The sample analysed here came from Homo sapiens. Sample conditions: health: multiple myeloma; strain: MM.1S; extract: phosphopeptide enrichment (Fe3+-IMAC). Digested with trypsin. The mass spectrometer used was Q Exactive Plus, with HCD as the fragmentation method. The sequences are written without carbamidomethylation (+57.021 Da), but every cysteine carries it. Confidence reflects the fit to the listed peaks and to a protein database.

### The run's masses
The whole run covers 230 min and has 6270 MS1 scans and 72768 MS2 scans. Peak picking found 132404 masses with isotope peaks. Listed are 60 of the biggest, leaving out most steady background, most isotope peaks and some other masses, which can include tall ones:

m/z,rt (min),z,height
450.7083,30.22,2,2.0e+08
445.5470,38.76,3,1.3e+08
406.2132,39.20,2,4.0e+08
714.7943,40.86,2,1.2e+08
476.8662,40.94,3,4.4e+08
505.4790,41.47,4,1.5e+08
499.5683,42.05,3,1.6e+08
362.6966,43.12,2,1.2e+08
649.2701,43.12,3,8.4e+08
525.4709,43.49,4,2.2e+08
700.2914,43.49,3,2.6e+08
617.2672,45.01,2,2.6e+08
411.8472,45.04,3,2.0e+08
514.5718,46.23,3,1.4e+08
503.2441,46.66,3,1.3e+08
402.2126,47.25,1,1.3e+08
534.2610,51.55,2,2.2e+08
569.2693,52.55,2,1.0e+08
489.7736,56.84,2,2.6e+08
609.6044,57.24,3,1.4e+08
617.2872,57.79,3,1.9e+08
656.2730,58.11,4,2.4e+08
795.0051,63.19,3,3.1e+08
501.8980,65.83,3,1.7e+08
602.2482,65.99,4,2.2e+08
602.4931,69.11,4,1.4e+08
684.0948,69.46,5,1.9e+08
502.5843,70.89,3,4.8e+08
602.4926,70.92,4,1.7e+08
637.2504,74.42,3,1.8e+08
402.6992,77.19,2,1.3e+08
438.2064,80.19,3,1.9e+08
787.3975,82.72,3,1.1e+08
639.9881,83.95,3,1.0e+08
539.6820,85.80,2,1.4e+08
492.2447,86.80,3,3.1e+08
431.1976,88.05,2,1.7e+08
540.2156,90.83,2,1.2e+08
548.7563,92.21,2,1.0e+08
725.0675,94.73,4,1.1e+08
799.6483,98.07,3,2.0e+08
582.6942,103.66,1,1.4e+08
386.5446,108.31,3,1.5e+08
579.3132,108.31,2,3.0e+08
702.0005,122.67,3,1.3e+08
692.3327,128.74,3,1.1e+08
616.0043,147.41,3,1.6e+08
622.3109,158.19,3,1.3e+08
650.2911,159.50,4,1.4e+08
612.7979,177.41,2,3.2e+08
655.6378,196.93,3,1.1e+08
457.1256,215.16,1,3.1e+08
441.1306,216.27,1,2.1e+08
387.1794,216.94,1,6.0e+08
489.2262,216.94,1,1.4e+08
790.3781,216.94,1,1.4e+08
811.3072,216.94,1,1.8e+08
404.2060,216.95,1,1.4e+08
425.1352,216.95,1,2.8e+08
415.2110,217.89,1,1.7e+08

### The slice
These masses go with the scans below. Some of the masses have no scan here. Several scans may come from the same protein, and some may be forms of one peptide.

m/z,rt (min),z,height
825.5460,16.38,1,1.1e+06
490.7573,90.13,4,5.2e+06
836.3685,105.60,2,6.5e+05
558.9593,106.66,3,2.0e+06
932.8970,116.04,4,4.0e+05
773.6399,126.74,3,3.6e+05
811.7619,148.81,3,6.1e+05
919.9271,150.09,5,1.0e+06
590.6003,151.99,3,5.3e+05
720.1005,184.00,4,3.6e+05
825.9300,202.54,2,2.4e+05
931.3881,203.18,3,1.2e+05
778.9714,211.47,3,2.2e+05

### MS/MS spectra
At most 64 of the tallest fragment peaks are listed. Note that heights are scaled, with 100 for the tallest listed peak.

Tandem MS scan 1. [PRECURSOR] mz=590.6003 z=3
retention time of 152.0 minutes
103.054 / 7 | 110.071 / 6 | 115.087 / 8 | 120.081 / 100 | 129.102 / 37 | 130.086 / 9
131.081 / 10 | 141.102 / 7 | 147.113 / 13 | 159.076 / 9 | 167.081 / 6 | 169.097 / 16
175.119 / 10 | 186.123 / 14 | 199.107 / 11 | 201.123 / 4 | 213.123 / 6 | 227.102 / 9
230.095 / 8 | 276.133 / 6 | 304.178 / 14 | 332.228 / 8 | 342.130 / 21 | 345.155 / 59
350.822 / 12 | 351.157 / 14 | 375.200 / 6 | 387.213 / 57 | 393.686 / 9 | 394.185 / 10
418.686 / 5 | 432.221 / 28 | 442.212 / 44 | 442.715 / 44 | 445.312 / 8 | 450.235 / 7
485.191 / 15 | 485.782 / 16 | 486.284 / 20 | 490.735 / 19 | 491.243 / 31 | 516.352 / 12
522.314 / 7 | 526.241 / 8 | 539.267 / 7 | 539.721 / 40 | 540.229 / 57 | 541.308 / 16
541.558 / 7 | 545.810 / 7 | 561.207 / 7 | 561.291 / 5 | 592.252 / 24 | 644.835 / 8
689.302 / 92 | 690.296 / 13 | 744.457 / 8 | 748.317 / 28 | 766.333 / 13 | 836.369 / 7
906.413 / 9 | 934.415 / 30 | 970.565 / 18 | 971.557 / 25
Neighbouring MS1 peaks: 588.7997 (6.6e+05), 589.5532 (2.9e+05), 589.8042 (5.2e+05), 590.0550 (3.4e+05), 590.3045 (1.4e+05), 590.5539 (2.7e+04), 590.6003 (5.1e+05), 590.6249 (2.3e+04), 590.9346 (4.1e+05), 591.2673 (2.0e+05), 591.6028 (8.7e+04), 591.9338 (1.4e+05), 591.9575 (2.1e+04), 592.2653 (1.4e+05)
Possible peptides: {"RFT[+79.9663]PPSPAFPCGGGGGK": 0.98}
From: Runt-related transcription factor 3 (RUNX3, Q13761)
Assigned peaks: 120.081 Imm-F, 689.302 y8, 345.155 y8²⁺, 387.213 b3-H3PO4, 129.102 y1-H2O, 934.415 b8, 432.221 y6, 748.317 b6-H2O, 592.252 y7, 169.097 int PA, 485.191 b3, 186.123 y2-H2O, 304.178 b2, 147.113 y1, 766.333 b6, 131.081 y3²⁺, 130.086 y1-NH3, 836.369 y9, 450.235 int PPSPA, 141.102 int PA-CO, 375.200 y5, 418.686 y9²⁺

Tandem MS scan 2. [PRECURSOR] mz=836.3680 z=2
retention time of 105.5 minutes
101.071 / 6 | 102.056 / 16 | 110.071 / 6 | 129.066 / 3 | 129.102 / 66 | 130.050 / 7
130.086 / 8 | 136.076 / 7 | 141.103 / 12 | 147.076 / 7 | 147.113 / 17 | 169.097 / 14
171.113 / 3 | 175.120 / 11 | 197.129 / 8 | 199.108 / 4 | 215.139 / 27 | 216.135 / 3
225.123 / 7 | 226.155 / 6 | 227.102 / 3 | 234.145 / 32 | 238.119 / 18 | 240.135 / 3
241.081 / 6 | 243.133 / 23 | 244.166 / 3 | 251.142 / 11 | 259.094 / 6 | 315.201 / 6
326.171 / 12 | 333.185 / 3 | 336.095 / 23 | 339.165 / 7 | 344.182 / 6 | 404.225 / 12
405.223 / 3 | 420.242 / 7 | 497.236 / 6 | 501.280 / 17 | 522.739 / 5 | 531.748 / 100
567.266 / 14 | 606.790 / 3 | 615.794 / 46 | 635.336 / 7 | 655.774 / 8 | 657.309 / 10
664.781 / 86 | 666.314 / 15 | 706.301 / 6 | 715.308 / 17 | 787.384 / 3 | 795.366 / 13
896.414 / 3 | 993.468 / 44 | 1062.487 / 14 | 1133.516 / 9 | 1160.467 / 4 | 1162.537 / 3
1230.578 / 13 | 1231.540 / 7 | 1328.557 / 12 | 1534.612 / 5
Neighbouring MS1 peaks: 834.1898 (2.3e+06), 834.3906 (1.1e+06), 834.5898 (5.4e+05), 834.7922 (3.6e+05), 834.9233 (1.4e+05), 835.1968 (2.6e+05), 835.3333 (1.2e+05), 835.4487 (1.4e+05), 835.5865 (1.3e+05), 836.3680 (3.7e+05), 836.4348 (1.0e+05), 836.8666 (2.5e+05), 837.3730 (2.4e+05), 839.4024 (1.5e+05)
Possible peptides: {"ELTPAS[+79.9663]PTCTNSVSK": 0.99}
From: DNA excision repair protein ERCC-5 (ERCC5, P28715)
Assigned peaks: 531.748 y10-H3PO4²⁺, 664.781 y12²⁺, 129.102 y1-H2O, 615.794 y12-H3PO4²⁺, 993.468 y9, 234.145 y2, 215.139 a2, 336.095 int PAS[+79.9663], 243.133 b2, 715.308 y13²⁺, 147.113 y1, 102.056 a1, 666.314 y13-H3PO4²⁺, 1062.487 y10-H3PO4, 567.266 y11-H3PO4²⁺, 169.097 int PA, 795.366 y7, 1230.578 y12-H3PO4, 326.171 b3-H2O, 1328.557 y12, 141.103 int PA-CO, 1133.516 y11-H3PO4, 655.774 y12-H2O²⁺, 130.086 y1-NH3, 635.336 y6, 225.123 b2-H2O, 420.242 y4, 344.182 b3, 497.236 y9²⁺, 706.301 y13-H2O²⁺, 315.201 y3-H2O, 1160.467 y10, 199.108 int TP, 171.113 int TP-CO, 216.135 y2-H2O, 787.384 p-H3PO4²⁺, 896.414 y8

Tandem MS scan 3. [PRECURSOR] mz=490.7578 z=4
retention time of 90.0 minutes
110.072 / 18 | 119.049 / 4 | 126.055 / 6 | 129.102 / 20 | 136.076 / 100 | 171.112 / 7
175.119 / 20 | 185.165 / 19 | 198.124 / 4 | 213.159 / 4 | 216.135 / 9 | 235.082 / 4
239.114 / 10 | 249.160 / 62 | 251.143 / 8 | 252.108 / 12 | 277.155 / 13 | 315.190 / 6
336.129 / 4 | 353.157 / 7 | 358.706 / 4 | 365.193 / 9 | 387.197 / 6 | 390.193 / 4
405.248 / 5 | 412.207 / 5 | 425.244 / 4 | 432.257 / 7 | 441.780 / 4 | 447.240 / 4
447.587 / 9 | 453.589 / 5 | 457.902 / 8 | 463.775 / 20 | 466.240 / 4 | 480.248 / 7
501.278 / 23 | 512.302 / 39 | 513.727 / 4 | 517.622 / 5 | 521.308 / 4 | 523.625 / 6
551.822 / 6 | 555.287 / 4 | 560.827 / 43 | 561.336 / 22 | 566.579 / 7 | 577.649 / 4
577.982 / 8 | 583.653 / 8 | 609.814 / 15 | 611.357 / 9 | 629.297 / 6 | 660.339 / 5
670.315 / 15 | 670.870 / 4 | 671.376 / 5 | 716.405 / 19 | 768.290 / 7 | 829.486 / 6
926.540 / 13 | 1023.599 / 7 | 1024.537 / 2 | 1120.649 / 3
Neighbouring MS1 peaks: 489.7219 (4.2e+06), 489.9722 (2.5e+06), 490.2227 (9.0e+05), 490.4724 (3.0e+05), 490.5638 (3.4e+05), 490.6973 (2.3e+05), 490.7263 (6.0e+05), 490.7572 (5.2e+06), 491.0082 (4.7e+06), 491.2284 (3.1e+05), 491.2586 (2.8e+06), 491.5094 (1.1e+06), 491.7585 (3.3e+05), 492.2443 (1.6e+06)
Possible peptides: {"LYINHTPPPLSKS[+79.9663]KER": 0.99}
From: THO complex subunit 2 (THOC2, Q8NI27)
Assigned peaks: 136.076 Imm-Y, 249.160 a2, 560.827 y10-H3PO4²⁺, 512.302 y9-H3PO4²⁺, 501.278 y4-H3PO4, 463.775 y8-H3PO4²⁺, 175.119 y1, 716.405 y6-H3PO4, 110.072 Imm-H, 609.814 y10²⁺, 926.540 y8-H3PO4, 277.155 b2, 252.108 int NH, 239.114 int HT, 611.357 y11-H3PO4²⁺, 216.135 int SK, 365.193 int INH, 251.143 y4-H3PO4²⁺, 432.257 y3, 1023.599 y9-H3PO4, 353.157 int NHT, 829.486 y7-H3PO4, 315.190 y5-H3PO4²⁺, 405.248 int PPPL, 660.339 y11²⁺, 358.706 y6-H3PO4²⁺, 198.124 int SK-H2O, 466.240 int INHT, 1120.649 y10-H3PO4

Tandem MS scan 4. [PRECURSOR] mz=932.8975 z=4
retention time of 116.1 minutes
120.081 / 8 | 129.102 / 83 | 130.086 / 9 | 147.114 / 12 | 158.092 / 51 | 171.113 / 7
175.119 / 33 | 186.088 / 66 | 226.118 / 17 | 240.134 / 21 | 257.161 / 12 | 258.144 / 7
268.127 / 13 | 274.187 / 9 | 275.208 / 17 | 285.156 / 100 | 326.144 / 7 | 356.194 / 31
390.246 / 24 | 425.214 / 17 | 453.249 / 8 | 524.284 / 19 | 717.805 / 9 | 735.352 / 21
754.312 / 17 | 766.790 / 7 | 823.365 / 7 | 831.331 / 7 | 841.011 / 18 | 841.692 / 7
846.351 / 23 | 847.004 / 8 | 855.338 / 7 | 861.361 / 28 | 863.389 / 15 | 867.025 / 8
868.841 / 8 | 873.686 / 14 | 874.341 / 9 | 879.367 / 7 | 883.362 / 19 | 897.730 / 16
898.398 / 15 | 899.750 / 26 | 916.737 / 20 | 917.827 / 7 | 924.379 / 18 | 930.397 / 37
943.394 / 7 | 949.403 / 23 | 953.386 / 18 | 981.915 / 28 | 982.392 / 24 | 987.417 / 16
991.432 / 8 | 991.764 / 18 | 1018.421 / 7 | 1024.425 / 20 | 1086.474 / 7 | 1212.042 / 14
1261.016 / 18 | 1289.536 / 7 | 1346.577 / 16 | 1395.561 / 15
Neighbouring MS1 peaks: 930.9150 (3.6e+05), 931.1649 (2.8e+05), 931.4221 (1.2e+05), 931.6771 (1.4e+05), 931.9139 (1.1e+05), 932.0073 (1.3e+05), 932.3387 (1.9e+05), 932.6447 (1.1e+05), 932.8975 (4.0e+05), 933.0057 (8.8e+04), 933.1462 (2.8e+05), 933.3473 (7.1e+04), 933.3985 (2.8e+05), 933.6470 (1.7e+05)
Possible peptides: {"NAVASVQNGPGGGPSSSSIGSASKS[+79.9663]DESS[+79.9663]TEETDKSR picked at isotope +1": 0.15, "NAVASVQNGPGGGPSSSSIGSASKSDES[+79.9663]S[+79.9663]TEETDKSR picked at isotope +1": 0.10, "NAVASVQNGPGGGPSSSSIGSASKS[+79.9663]DES[+79.9663]STEETDKSR picked at isotope +1": 0.10, "NAVASVQNGPGGGPSSSSIGSASKS[+79.9663]DESST[+79.9663]EETDKSR picked at isotope +1": 0.05, "other": 0.60}
From: THO complex subunit 2 (THOC2, Q8NI27), if the peptide is right
Assigned peaks, assuming the first: 285.156 b3, 186.088 b2, 158.092 a2, 175.119 y1, 356.194 b4, 981.915 y18-H3PO4²⁺, 390.246 y3, 240.134 int VAS-H2O, 735.352 y6, 524.284 b6-H2O, 1261.016 y24-H3PO4²⁺, 953.386 y17-H3PO4²⁺, 425.214 b5-H2O, 754.312 y20³⁺, 1346.577 y27-H3PO4²⁺, 1395.561 y27²⁺, 873.686 y24³⁺, 268.127 b3-NH3, 257.161 a3, 874.341 y15-H3PO4²⁺, 171.113 int AV, 766.790 y13-H3PO4²⁺, 258.144 int VAS, 1289.536 b28-H2O²⁺, 326.144 int NGPG

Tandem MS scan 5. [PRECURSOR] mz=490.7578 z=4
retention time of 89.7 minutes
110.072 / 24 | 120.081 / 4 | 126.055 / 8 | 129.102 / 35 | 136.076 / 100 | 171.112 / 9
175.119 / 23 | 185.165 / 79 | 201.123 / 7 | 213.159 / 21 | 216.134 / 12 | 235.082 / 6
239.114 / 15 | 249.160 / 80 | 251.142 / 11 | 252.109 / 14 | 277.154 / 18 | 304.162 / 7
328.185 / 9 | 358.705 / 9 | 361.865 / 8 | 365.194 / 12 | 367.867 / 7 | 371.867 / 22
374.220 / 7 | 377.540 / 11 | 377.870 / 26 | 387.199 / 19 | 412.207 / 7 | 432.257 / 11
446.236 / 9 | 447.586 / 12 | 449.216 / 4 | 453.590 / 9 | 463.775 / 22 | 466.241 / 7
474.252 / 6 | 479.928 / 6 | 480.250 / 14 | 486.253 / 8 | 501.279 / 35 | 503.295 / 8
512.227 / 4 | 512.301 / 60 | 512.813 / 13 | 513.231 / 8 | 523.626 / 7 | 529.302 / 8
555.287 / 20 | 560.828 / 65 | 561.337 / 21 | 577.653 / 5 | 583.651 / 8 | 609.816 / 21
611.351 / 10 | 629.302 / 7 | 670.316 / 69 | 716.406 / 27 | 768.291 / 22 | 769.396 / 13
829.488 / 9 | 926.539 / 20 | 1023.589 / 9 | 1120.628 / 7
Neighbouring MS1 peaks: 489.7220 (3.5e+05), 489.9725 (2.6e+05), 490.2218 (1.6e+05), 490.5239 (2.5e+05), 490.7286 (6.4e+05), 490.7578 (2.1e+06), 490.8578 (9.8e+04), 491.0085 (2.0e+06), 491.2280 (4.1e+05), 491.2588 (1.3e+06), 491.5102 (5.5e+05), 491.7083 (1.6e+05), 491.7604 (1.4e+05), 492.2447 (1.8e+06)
The same precursor as scan 3 and at about the same time. The peaks in common include scan 3's b2, y1, y3 and y10²⁺.
Possible peptides: {"LYINHTPPPLSKS[+79.9663]KER": 0.98}
From: THO complex subunit 2 (THOC2, Q8NI27)
Assigned peaks: 136.076 Imm-Y, 249.160 a2, 560.828 y10-H3PO4²⁺, 512.301 y9-H3PO4²⁺, 501.279 y4-H3PO4, 716.406 y6-H3PO4, 110.072 Imm-H, 175.119 y1, 463.775 y8-H3PO4²⁺, 609.816 y10²⁺, 926.539 y8-H3PO4, 277.154 b2, 239.114 int HT, 252.109 int NH, 365.194 int INH, 216.134 int SK, 432.257 y3, 251.142 y4-H3PO4²⁺, 611.351 y11-H3PO4²⁺, 829.488 y7-H3PO4, 358.705 y6-H3PO4²⁺, 1023.589 y9-H3PO4, 486.253 y12³⁺, 466.241 int INHT, 201.123 int LS, 304.162 y2

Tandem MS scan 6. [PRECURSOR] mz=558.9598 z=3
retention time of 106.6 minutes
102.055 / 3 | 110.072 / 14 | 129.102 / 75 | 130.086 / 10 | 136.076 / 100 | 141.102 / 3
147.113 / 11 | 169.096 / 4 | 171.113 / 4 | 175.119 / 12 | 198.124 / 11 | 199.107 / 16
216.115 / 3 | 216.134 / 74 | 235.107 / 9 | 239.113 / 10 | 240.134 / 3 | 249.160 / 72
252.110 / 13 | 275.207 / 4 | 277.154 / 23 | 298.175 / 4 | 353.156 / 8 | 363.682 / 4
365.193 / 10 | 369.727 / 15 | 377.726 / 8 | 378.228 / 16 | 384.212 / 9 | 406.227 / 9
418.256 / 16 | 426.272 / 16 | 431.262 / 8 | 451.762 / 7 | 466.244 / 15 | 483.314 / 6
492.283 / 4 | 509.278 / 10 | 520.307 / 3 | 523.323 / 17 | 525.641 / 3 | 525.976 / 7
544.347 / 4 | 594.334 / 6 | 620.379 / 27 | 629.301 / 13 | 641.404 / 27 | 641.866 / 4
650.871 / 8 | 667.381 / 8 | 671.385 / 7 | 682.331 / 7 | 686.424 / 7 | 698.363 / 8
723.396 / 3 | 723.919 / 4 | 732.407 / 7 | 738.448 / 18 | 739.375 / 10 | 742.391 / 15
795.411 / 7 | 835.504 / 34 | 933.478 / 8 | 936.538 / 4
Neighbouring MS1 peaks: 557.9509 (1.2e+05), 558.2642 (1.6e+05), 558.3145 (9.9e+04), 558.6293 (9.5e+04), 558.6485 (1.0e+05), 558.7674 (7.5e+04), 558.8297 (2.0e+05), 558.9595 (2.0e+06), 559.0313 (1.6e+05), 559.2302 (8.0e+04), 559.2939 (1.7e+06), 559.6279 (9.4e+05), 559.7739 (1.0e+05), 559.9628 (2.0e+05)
Possible peptides: {"LYINHTPPPLSKS[+79.9663]K": 0.85, "LYINHTPPPLS[+79.9663]KSK": 0.15}
From: THO complex subunit 2 (THOC2, Q8NI27)
Assigned peaks, assuming the first: 136.076 Imm-Y, 129.102 y1-H2O, 216.134 y2-H3PO4, 249.160 a2, 835.504 y8-H3PO4, 641.404 y6-H3PO4, 620.379 int PPPLSK, 277.154 b2, 738.448 y7-H3PO4, 523.323 int PPLSK, 199.107 int TP, 426.272 int PLSK, 418.256 y8-H3PO4²⁺, 466.244 int INHT, 742.391 b6, 369.727 y7-H3PO4²⁺, 110.072 Imm-H, 252.110 int NH, 147.113 y1, 130.086 y1-NH3, 239.113 int HT, 739.375 y6, 365.193 int INH, 650.871 y12-H3PO4²⁺, 431.262 y4-H3PO4, 353.156 int NHT, 933.478 y8, 732.407 y13-H3PO4²⁺, 594.334 y11-H3PO4²⁺, 544.347 y5-H3PO4, 298.175 int PLS, 492.283 int PPPLS, 171.113 int TP-CO

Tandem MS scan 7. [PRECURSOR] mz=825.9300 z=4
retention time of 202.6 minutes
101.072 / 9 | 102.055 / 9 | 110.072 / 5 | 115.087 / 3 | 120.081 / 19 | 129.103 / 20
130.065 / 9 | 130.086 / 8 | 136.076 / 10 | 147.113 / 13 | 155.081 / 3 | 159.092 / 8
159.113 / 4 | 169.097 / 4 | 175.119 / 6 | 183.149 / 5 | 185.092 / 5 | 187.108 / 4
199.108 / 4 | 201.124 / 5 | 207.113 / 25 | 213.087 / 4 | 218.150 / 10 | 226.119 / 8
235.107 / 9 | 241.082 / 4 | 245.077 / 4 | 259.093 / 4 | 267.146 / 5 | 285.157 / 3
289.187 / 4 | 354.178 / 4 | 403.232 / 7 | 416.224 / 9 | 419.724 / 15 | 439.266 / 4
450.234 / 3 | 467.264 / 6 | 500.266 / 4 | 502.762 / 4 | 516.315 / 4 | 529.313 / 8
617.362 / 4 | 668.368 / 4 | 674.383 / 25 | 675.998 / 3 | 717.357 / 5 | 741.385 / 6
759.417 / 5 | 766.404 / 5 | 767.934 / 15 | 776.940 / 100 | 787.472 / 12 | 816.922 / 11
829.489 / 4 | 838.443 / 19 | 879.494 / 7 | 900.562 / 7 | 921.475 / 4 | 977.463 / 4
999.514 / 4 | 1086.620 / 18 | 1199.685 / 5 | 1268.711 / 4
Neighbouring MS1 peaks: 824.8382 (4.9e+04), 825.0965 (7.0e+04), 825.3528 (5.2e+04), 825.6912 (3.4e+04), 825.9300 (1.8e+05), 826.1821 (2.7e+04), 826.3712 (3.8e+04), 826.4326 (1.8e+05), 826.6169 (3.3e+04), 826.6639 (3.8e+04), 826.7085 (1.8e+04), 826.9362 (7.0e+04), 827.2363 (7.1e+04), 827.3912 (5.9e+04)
Possible peptides: no reliable match

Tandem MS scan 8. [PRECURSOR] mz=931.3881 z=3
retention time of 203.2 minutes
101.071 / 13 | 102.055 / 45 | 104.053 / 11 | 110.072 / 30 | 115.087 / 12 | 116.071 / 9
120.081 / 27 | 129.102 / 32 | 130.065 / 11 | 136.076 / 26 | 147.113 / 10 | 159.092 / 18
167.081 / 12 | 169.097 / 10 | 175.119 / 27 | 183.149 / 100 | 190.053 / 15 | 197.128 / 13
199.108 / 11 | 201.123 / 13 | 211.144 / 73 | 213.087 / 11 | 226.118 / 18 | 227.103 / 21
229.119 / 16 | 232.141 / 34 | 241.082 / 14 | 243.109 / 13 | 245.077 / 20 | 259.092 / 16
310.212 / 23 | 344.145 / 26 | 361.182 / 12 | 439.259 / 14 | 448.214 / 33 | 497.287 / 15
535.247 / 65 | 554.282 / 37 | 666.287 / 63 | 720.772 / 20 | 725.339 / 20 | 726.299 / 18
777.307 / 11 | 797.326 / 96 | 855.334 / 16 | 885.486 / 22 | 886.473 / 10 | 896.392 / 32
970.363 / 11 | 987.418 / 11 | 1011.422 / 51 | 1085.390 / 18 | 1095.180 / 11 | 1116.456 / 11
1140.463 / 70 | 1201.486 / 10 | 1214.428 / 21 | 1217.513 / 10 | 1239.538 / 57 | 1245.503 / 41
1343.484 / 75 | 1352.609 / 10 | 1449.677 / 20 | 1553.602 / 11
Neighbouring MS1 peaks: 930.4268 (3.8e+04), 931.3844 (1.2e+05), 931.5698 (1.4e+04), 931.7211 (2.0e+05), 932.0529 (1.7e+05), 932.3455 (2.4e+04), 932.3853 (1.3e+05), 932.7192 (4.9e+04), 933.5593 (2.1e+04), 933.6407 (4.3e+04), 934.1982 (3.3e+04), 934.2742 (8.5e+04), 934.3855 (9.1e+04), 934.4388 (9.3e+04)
Possible peptides: {"RGTS[+79.9663]LMEDDEEPIVEDVMMSSEGR": 0.70, "RGT[+79.9663]SLMEDDEEPIVEDVMMSSEGR": 0.30}
From: Cohesin subunit SA-2 (STAG2, Q8N3U4)
Assigned peaks, assuming the first: 183.149 int PI-CO, 797.326 y7, 1343.484 b11, 211.144 int PI, 1140.463 y10, 535.247 y5, 666.287 y6, 1239.538 y11, 1011.422 y9, 102.055 Imm-E, 1245.503 b11-H3PO4, 554.282 int PIVED, 232.141 y2, 448.214 y4, 896.392 y8, 175.119 y1, 344.145 int VED, 310.212 int PIV, 1214.428 b10, 227.103 int EP, 1449.677 y13, 720.772 b12²⁺, 245.077 int ED, 725.339 y13²⁺, 726.299 b6, 1085.390 b9, 259.092 int EE, 855.334 b7, 229.119 int VE, 497.287 b5-H3PO4, 241.082 int EE-H2O, 201.123 int VE-CO, 361.182 y3, 1116.456 b10-H3PO4, 970.363 b8, 199.108 int EP-CO, 104.053 Imm-M, 1553.602 b13, 987.418 b9-H3PO4, 777.307 b13²⁺, 1352.609 y12

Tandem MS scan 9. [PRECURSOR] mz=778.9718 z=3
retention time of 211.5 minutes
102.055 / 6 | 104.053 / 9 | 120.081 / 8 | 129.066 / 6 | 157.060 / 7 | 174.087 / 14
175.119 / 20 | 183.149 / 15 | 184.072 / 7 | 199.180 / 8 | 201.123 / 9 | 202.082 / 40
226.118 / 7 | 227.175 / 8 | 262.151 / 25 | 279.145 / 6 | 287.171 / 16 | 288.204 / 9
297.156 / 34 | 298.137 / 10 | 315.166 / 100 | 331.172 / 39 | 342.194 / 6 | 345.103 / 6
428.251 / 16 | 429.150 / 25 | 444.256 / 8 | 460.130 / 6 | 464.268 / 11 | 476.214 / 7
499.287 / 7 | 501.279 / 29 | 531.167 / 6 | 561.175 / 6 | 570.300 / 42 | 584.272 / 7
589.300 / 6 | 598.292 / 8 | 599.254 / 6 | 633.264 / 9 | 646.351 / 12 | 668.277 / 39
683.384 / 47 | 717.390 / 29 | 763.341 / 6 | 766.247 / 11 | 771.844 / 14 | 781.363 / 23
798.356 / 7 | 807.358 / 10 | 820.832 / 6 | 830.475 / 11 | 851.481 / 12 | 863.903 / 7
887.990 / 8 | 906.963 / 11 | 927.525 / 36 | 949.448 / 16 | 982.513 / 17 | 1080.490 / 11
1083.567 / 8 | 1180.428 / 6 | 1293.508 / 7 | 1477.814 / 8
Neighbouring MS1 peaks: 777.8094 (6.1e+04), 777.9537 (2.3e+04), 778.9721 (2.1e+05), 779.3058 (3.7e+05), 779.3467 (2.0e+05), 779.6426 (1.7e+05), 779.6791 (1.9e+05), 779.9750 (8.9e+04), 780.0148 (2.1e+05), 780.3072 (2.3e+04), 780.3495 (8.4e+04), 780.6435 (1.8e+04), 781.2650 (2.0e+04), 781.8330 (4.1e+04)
Possible peptides: {"NSLLAGGDDDTMS[+79.9663]VIS[+79.9663]GIS[+79.9663]SR": 0.75, "NSLLAGGDDDT[+79.9663]MSVIS[+79.9663]GIS[+79.9663]SR": 0.10, "NSLLAGGDDDTMS[+79.9663]VIS[+79.9663]GISS[+79.9663]R": 0.10}
From: Cohesin subunit SA-2 (STAG2, Q8N3U4)
Assigned peaks, assuming the first: 315.166 b3, 202.082 b2, 668.277 y6-H3PO4, 331.172 y3-H3PO4, 297.156 b3-H2O, 501.279 y5-H3PO4, 429.150 y3, 262.151 y2, 781.363 y7-H3PO4, 175.119 y1, 428.251 b4, 287.171 a3, 174.087 a2, 766.247 y6, 298.137 b3-NH3, 104.053 Imm-M, 201.123 int SL, 227.175 int LL, 444.256 y4-H3PO4, 199.180 int LL-CO, 184.072 b2-H2O, 499.287 b5, 599.254 y5, 129.066 int AG, 345.103 int GGDD

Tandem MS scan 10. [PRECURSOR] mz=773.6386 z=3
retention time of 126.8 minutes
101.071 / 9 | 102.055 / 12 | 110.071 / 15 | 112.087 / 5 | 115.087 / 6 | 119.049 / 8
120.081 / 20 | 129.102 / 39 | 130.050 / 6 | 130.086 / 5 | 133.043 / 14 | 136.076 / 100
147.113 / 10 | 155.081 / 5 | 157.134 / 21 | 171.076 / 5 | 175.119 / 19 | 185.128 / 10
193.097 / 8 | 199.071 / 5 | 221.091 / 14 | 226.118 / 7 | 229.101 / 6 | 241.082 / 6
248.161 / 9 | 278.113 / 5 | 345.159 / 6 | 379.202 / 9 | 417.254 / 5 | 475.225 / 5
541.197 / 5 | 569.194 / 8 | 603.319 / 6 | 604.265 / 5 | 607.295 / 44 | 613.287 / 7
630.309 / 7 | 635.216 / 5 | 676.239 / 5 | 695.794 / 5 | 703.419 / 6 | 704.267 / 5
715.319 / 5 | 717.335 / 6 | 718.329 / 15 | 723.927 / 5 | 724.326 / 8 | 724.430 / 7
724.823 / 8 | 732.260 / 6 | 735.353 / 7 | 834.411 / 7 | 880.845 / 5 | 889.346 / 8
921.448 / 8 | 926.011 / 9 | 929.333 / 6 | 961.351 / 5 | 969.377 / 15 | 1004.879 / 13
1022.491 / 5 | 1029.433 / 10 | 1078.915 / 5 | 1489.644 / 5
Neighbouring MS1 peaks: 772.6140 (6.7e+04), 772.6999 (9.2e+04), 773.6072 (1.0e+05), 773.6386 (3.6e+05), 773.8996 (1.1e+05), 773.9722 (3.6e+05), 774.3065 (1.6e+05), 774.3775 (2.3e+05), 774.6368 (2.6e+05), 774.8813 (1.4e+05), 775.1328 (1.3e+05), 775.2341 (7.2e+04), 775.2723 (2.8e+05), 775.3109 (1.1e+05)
Possible peptides: {"YGGDSDHPS[+79.9663]DGETSVQPMMTK": 0.85, "YGGDSDHPSDGET[+79.9663]SVQPMMTK": 0.10}
From: Microprocessor complex subunit DGCR8 (DGCR8, Q8WYQ5)
Assigned peaks, assuming the first: 136.076 Imm-Y, 607.295 y5, 129.102 y1-H2O, 718.329 y6-NH3, 110.071 Imm-H, 221.091 b2, 102.055 Imm-E, 147.113 y1, 1029.433 y20-H3PO4²⁺, 248.161 y2, 101.071 Imm-Q, 379.202 y3, 921.448 y8, 193.097 a2, 834.411 y7, 226.118 int QP, 735.353 y6, 717.335 y6-H2O, 732.260 b7, 229.101 int PM, 1022.491 y9, 704.267 a7, 278.113 b3, 130.086 y1-NH3

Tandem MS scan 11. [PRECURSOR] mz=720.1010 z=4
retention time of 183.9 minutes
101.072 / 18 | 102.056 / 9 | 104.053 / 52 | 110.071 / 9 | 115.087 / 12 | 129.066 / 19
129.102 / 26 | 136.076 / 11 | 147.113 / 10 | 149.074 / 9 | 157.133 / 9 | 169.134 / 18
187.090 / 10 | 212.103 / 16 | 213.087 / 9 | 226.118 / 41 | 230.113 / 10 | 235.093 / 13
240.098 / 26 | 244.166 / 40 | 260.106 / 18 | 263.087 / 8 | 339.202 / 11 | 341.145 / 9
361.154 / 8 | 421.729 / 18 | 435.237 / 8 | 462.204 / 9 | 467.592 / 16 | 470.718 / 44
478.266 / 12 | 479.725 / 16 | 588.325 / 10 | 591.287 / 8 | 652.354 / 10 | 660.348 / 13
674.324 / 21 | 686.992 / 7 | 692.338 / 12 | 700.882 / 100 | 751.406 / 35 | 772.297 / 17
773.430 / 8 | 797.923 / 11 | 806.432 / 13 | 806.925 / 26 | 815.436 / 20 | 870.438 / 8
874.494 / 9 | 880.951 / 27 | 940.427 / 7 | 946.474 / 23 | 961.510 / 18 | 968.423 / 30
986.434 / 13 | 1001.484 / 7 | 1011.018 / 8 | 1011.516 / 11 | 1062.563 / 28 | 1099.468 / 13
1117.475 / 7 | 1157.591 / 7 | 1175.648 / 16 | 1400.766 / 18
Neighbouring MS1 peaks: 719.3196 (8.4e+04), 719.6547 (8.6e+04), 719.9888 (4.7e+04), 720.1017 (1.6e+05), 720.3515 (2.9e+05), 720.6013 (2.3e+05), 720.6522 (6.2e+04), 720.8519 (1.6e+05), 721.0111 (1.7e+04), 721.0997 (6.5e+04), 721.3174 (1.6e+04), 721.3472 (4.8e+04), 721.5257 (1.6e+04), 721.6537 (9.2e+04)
Possible peptides: {"EQT[+79.9663]LHTPVMMQTPQLTSTIMREPK": 0.50, "EQTLHT[+79.9663]PVMMQTPQLTSTIMREPK": 0.50}
From: Cohesin subunit SA-2 (STAG2, Q8N3U4)
Assigned peaks, assuming the first: 700.882 y12²⁺, 104.053 Imm-M, 226.118 int PQ, 244.166 y2, 751.406 y13²⁺, 968.423 b8-H2O, 1062.563 y9, 880.951 y15²⁺, 240.098 b2-H2O, 129.102 y1-H2O, 806.925 y14-NH3²⁺, 946.474 y16²⁺, 815.436 y14²⁺, 101.072 Imm-Q, 1400.766 y12, 961.510 y8, 260.106 int MQ, 772.297 b6-H2O, 1175.648 y10, 467.592 y12³⁺, 1099.468 b9-H2O, 235.093 int MM-CO, 660.348 y5, 986.434 b8, 806.432 y14-H2O²⁺, 692.338 b6-H3PO4, 339.202 int PQL, 147.113 y1, 588.325 y10²⁺, 652.354 y11²⁺, 230.113 a2, 874.494 y7, 102.056 a1, 110.071 Imm-H, 341.145 b3-H3PO4, 263.087 int MM, 591.287 b5-H3PO4, 773.430 y6, 361.154 int MQT, 435.237 y11³⁺, 1117.475 b9

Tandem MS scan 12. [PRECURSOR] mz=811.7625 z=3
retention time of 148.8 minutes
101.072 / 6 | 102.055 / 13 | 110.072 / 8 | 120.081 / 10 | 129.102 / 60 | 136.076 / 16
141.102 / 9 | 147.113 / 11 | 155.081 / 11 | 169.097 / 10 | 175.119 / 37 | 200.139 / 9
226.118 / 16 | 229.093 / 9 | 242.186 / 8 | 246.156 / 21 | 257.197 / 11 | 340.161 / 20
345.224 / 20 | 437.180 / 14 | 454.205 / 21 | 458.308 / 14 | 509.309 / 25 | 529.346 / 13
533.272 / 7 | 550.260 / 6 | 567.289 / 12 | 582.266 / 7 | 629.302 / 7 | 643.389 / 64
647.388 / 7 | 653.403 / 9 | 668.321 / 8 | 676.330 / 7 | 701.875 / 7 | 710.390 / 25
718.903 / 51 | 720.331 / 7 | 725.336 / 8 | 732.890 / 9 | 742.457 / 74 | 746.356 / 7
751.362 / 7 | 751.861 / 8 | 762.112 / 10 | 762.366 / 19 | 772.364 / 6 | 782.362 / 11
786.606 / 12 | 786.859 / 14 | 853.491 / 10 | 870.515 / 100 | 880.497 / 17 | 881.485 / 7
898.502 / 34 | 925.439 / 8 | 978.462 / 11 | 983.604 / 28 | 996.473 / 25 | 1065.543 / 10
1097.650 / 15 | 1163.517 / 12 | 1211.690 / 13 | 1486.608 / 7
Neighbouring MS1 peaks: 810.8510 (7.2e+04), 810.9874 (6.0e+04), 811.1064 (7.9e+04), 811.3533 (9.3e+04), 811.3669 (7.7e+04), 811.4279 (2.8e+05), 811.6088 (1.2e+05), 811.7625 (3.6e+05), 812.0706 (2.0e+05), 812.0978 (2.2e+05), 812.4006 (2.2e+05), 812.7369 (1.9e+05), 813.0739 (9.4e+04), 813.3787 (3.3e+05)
Possible peptides: {"KKS[+79.9663]VVESSAPGANNLQVNALVAR picked at isotope +1": 0.85, "KKSVVES[+79.9663]SAPGANNLQVNALVAR picked at isotope +1": 0.15}
From: DNA-binding protein RFX5 (RFX5, P48382)
Assigned peaks, assuming the first: 870.515 y8, 742.457 y7, 643.389 y6, 129.102 b2²⁺, 718.903 y14²⁺, 175.119 y1, 898.502 b9-H3PO4, 983.604 y9, 710.390 y14-NH3²⁺, 996.473 b9, 454.205 int PGANN, 246.156 y2, 345.224 y3, 340.161 int PGAN, 226.118 int APG, 1097.650 y10, 458.308 y4, 1211.690 y11, 529.346 y5, 102.055 Imm-E, 567.289 int PGANNL, 155.081 int PG, 257.197 b2, 978.462 b9-H2O, 853.491 y8-NH3, 169.097 int AP, 732.890 b15-H3PO4²⁺, 229.093 int NN, 141.102 int AP-CO, 653.403 b6-H3PO4, 725.336 b14²⁺, 925.439 b8, 668.321 b13²⁺, 101.072 Imm-Q

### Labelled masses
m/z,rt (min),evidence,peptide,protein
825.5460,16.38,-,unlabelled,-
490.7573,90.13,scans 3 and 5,LYINHTPPPLSKS[+79.9663]KER,THOC2
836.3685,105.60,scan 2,ELTPAS[+79.9663]PTCTNSVSK,ERCC5
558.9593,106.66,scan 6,LYINHTPPPLSKS[+79.9663]K (site uncertain),THOC2
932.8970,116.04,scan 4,NAVASVQNGPGGGPSSSSIGSASKS[+79.9663]DESS[+79.9663]TEETDKSR picked at isotope +1 (only a guess),"THOC2, if the peptide is right"
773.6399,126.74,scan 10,YGGDSDHPS[+79.9663]DGETSVQPMMTK (site uncertain),DGCR8
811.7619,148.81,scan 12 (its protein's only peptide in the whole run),KKS[+79.9663]VVESSAPGANNLQVNALVAR picked at isotope +1 (site uncertain),RFX5 (rests on one peptide)
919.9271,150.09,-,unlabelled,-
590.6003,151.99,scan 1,RFT[+79.9663]PPSPAFPCGGGGGK,RUNX3
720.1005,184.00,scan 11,EQT[+79.9663]LHTPVMMQTPQLTSTIMREPK (site uncertain),STAG2
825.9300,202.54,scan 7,unlabelled,-
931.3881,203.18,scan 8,RGTS[+79.9663]LMEDDEEPIVEDVMMSSEGR (site uncertain),STAG2
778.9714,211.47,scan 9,NSLLAGGDDDTMS[+79.9663]VIS[+79.9663]GIS[+79.9663]SR (site uncertain),STAG2

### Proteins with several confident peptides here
- Scans 3, 5 and 6: 2 peptides of THO complex subunit 2 (THOC2, Q8NI27). These scans cover residues 1438-1453 of its 1593 residues. Scan 4 may belong here too.
- Scans 8, 9 and 11: 3 peptides of Cohesin subunit SA-2 (STAG2, Q8N3U4). These scans cover residues 1046-1066, 1107-1130 and 1158-1181 of its 1231 residues.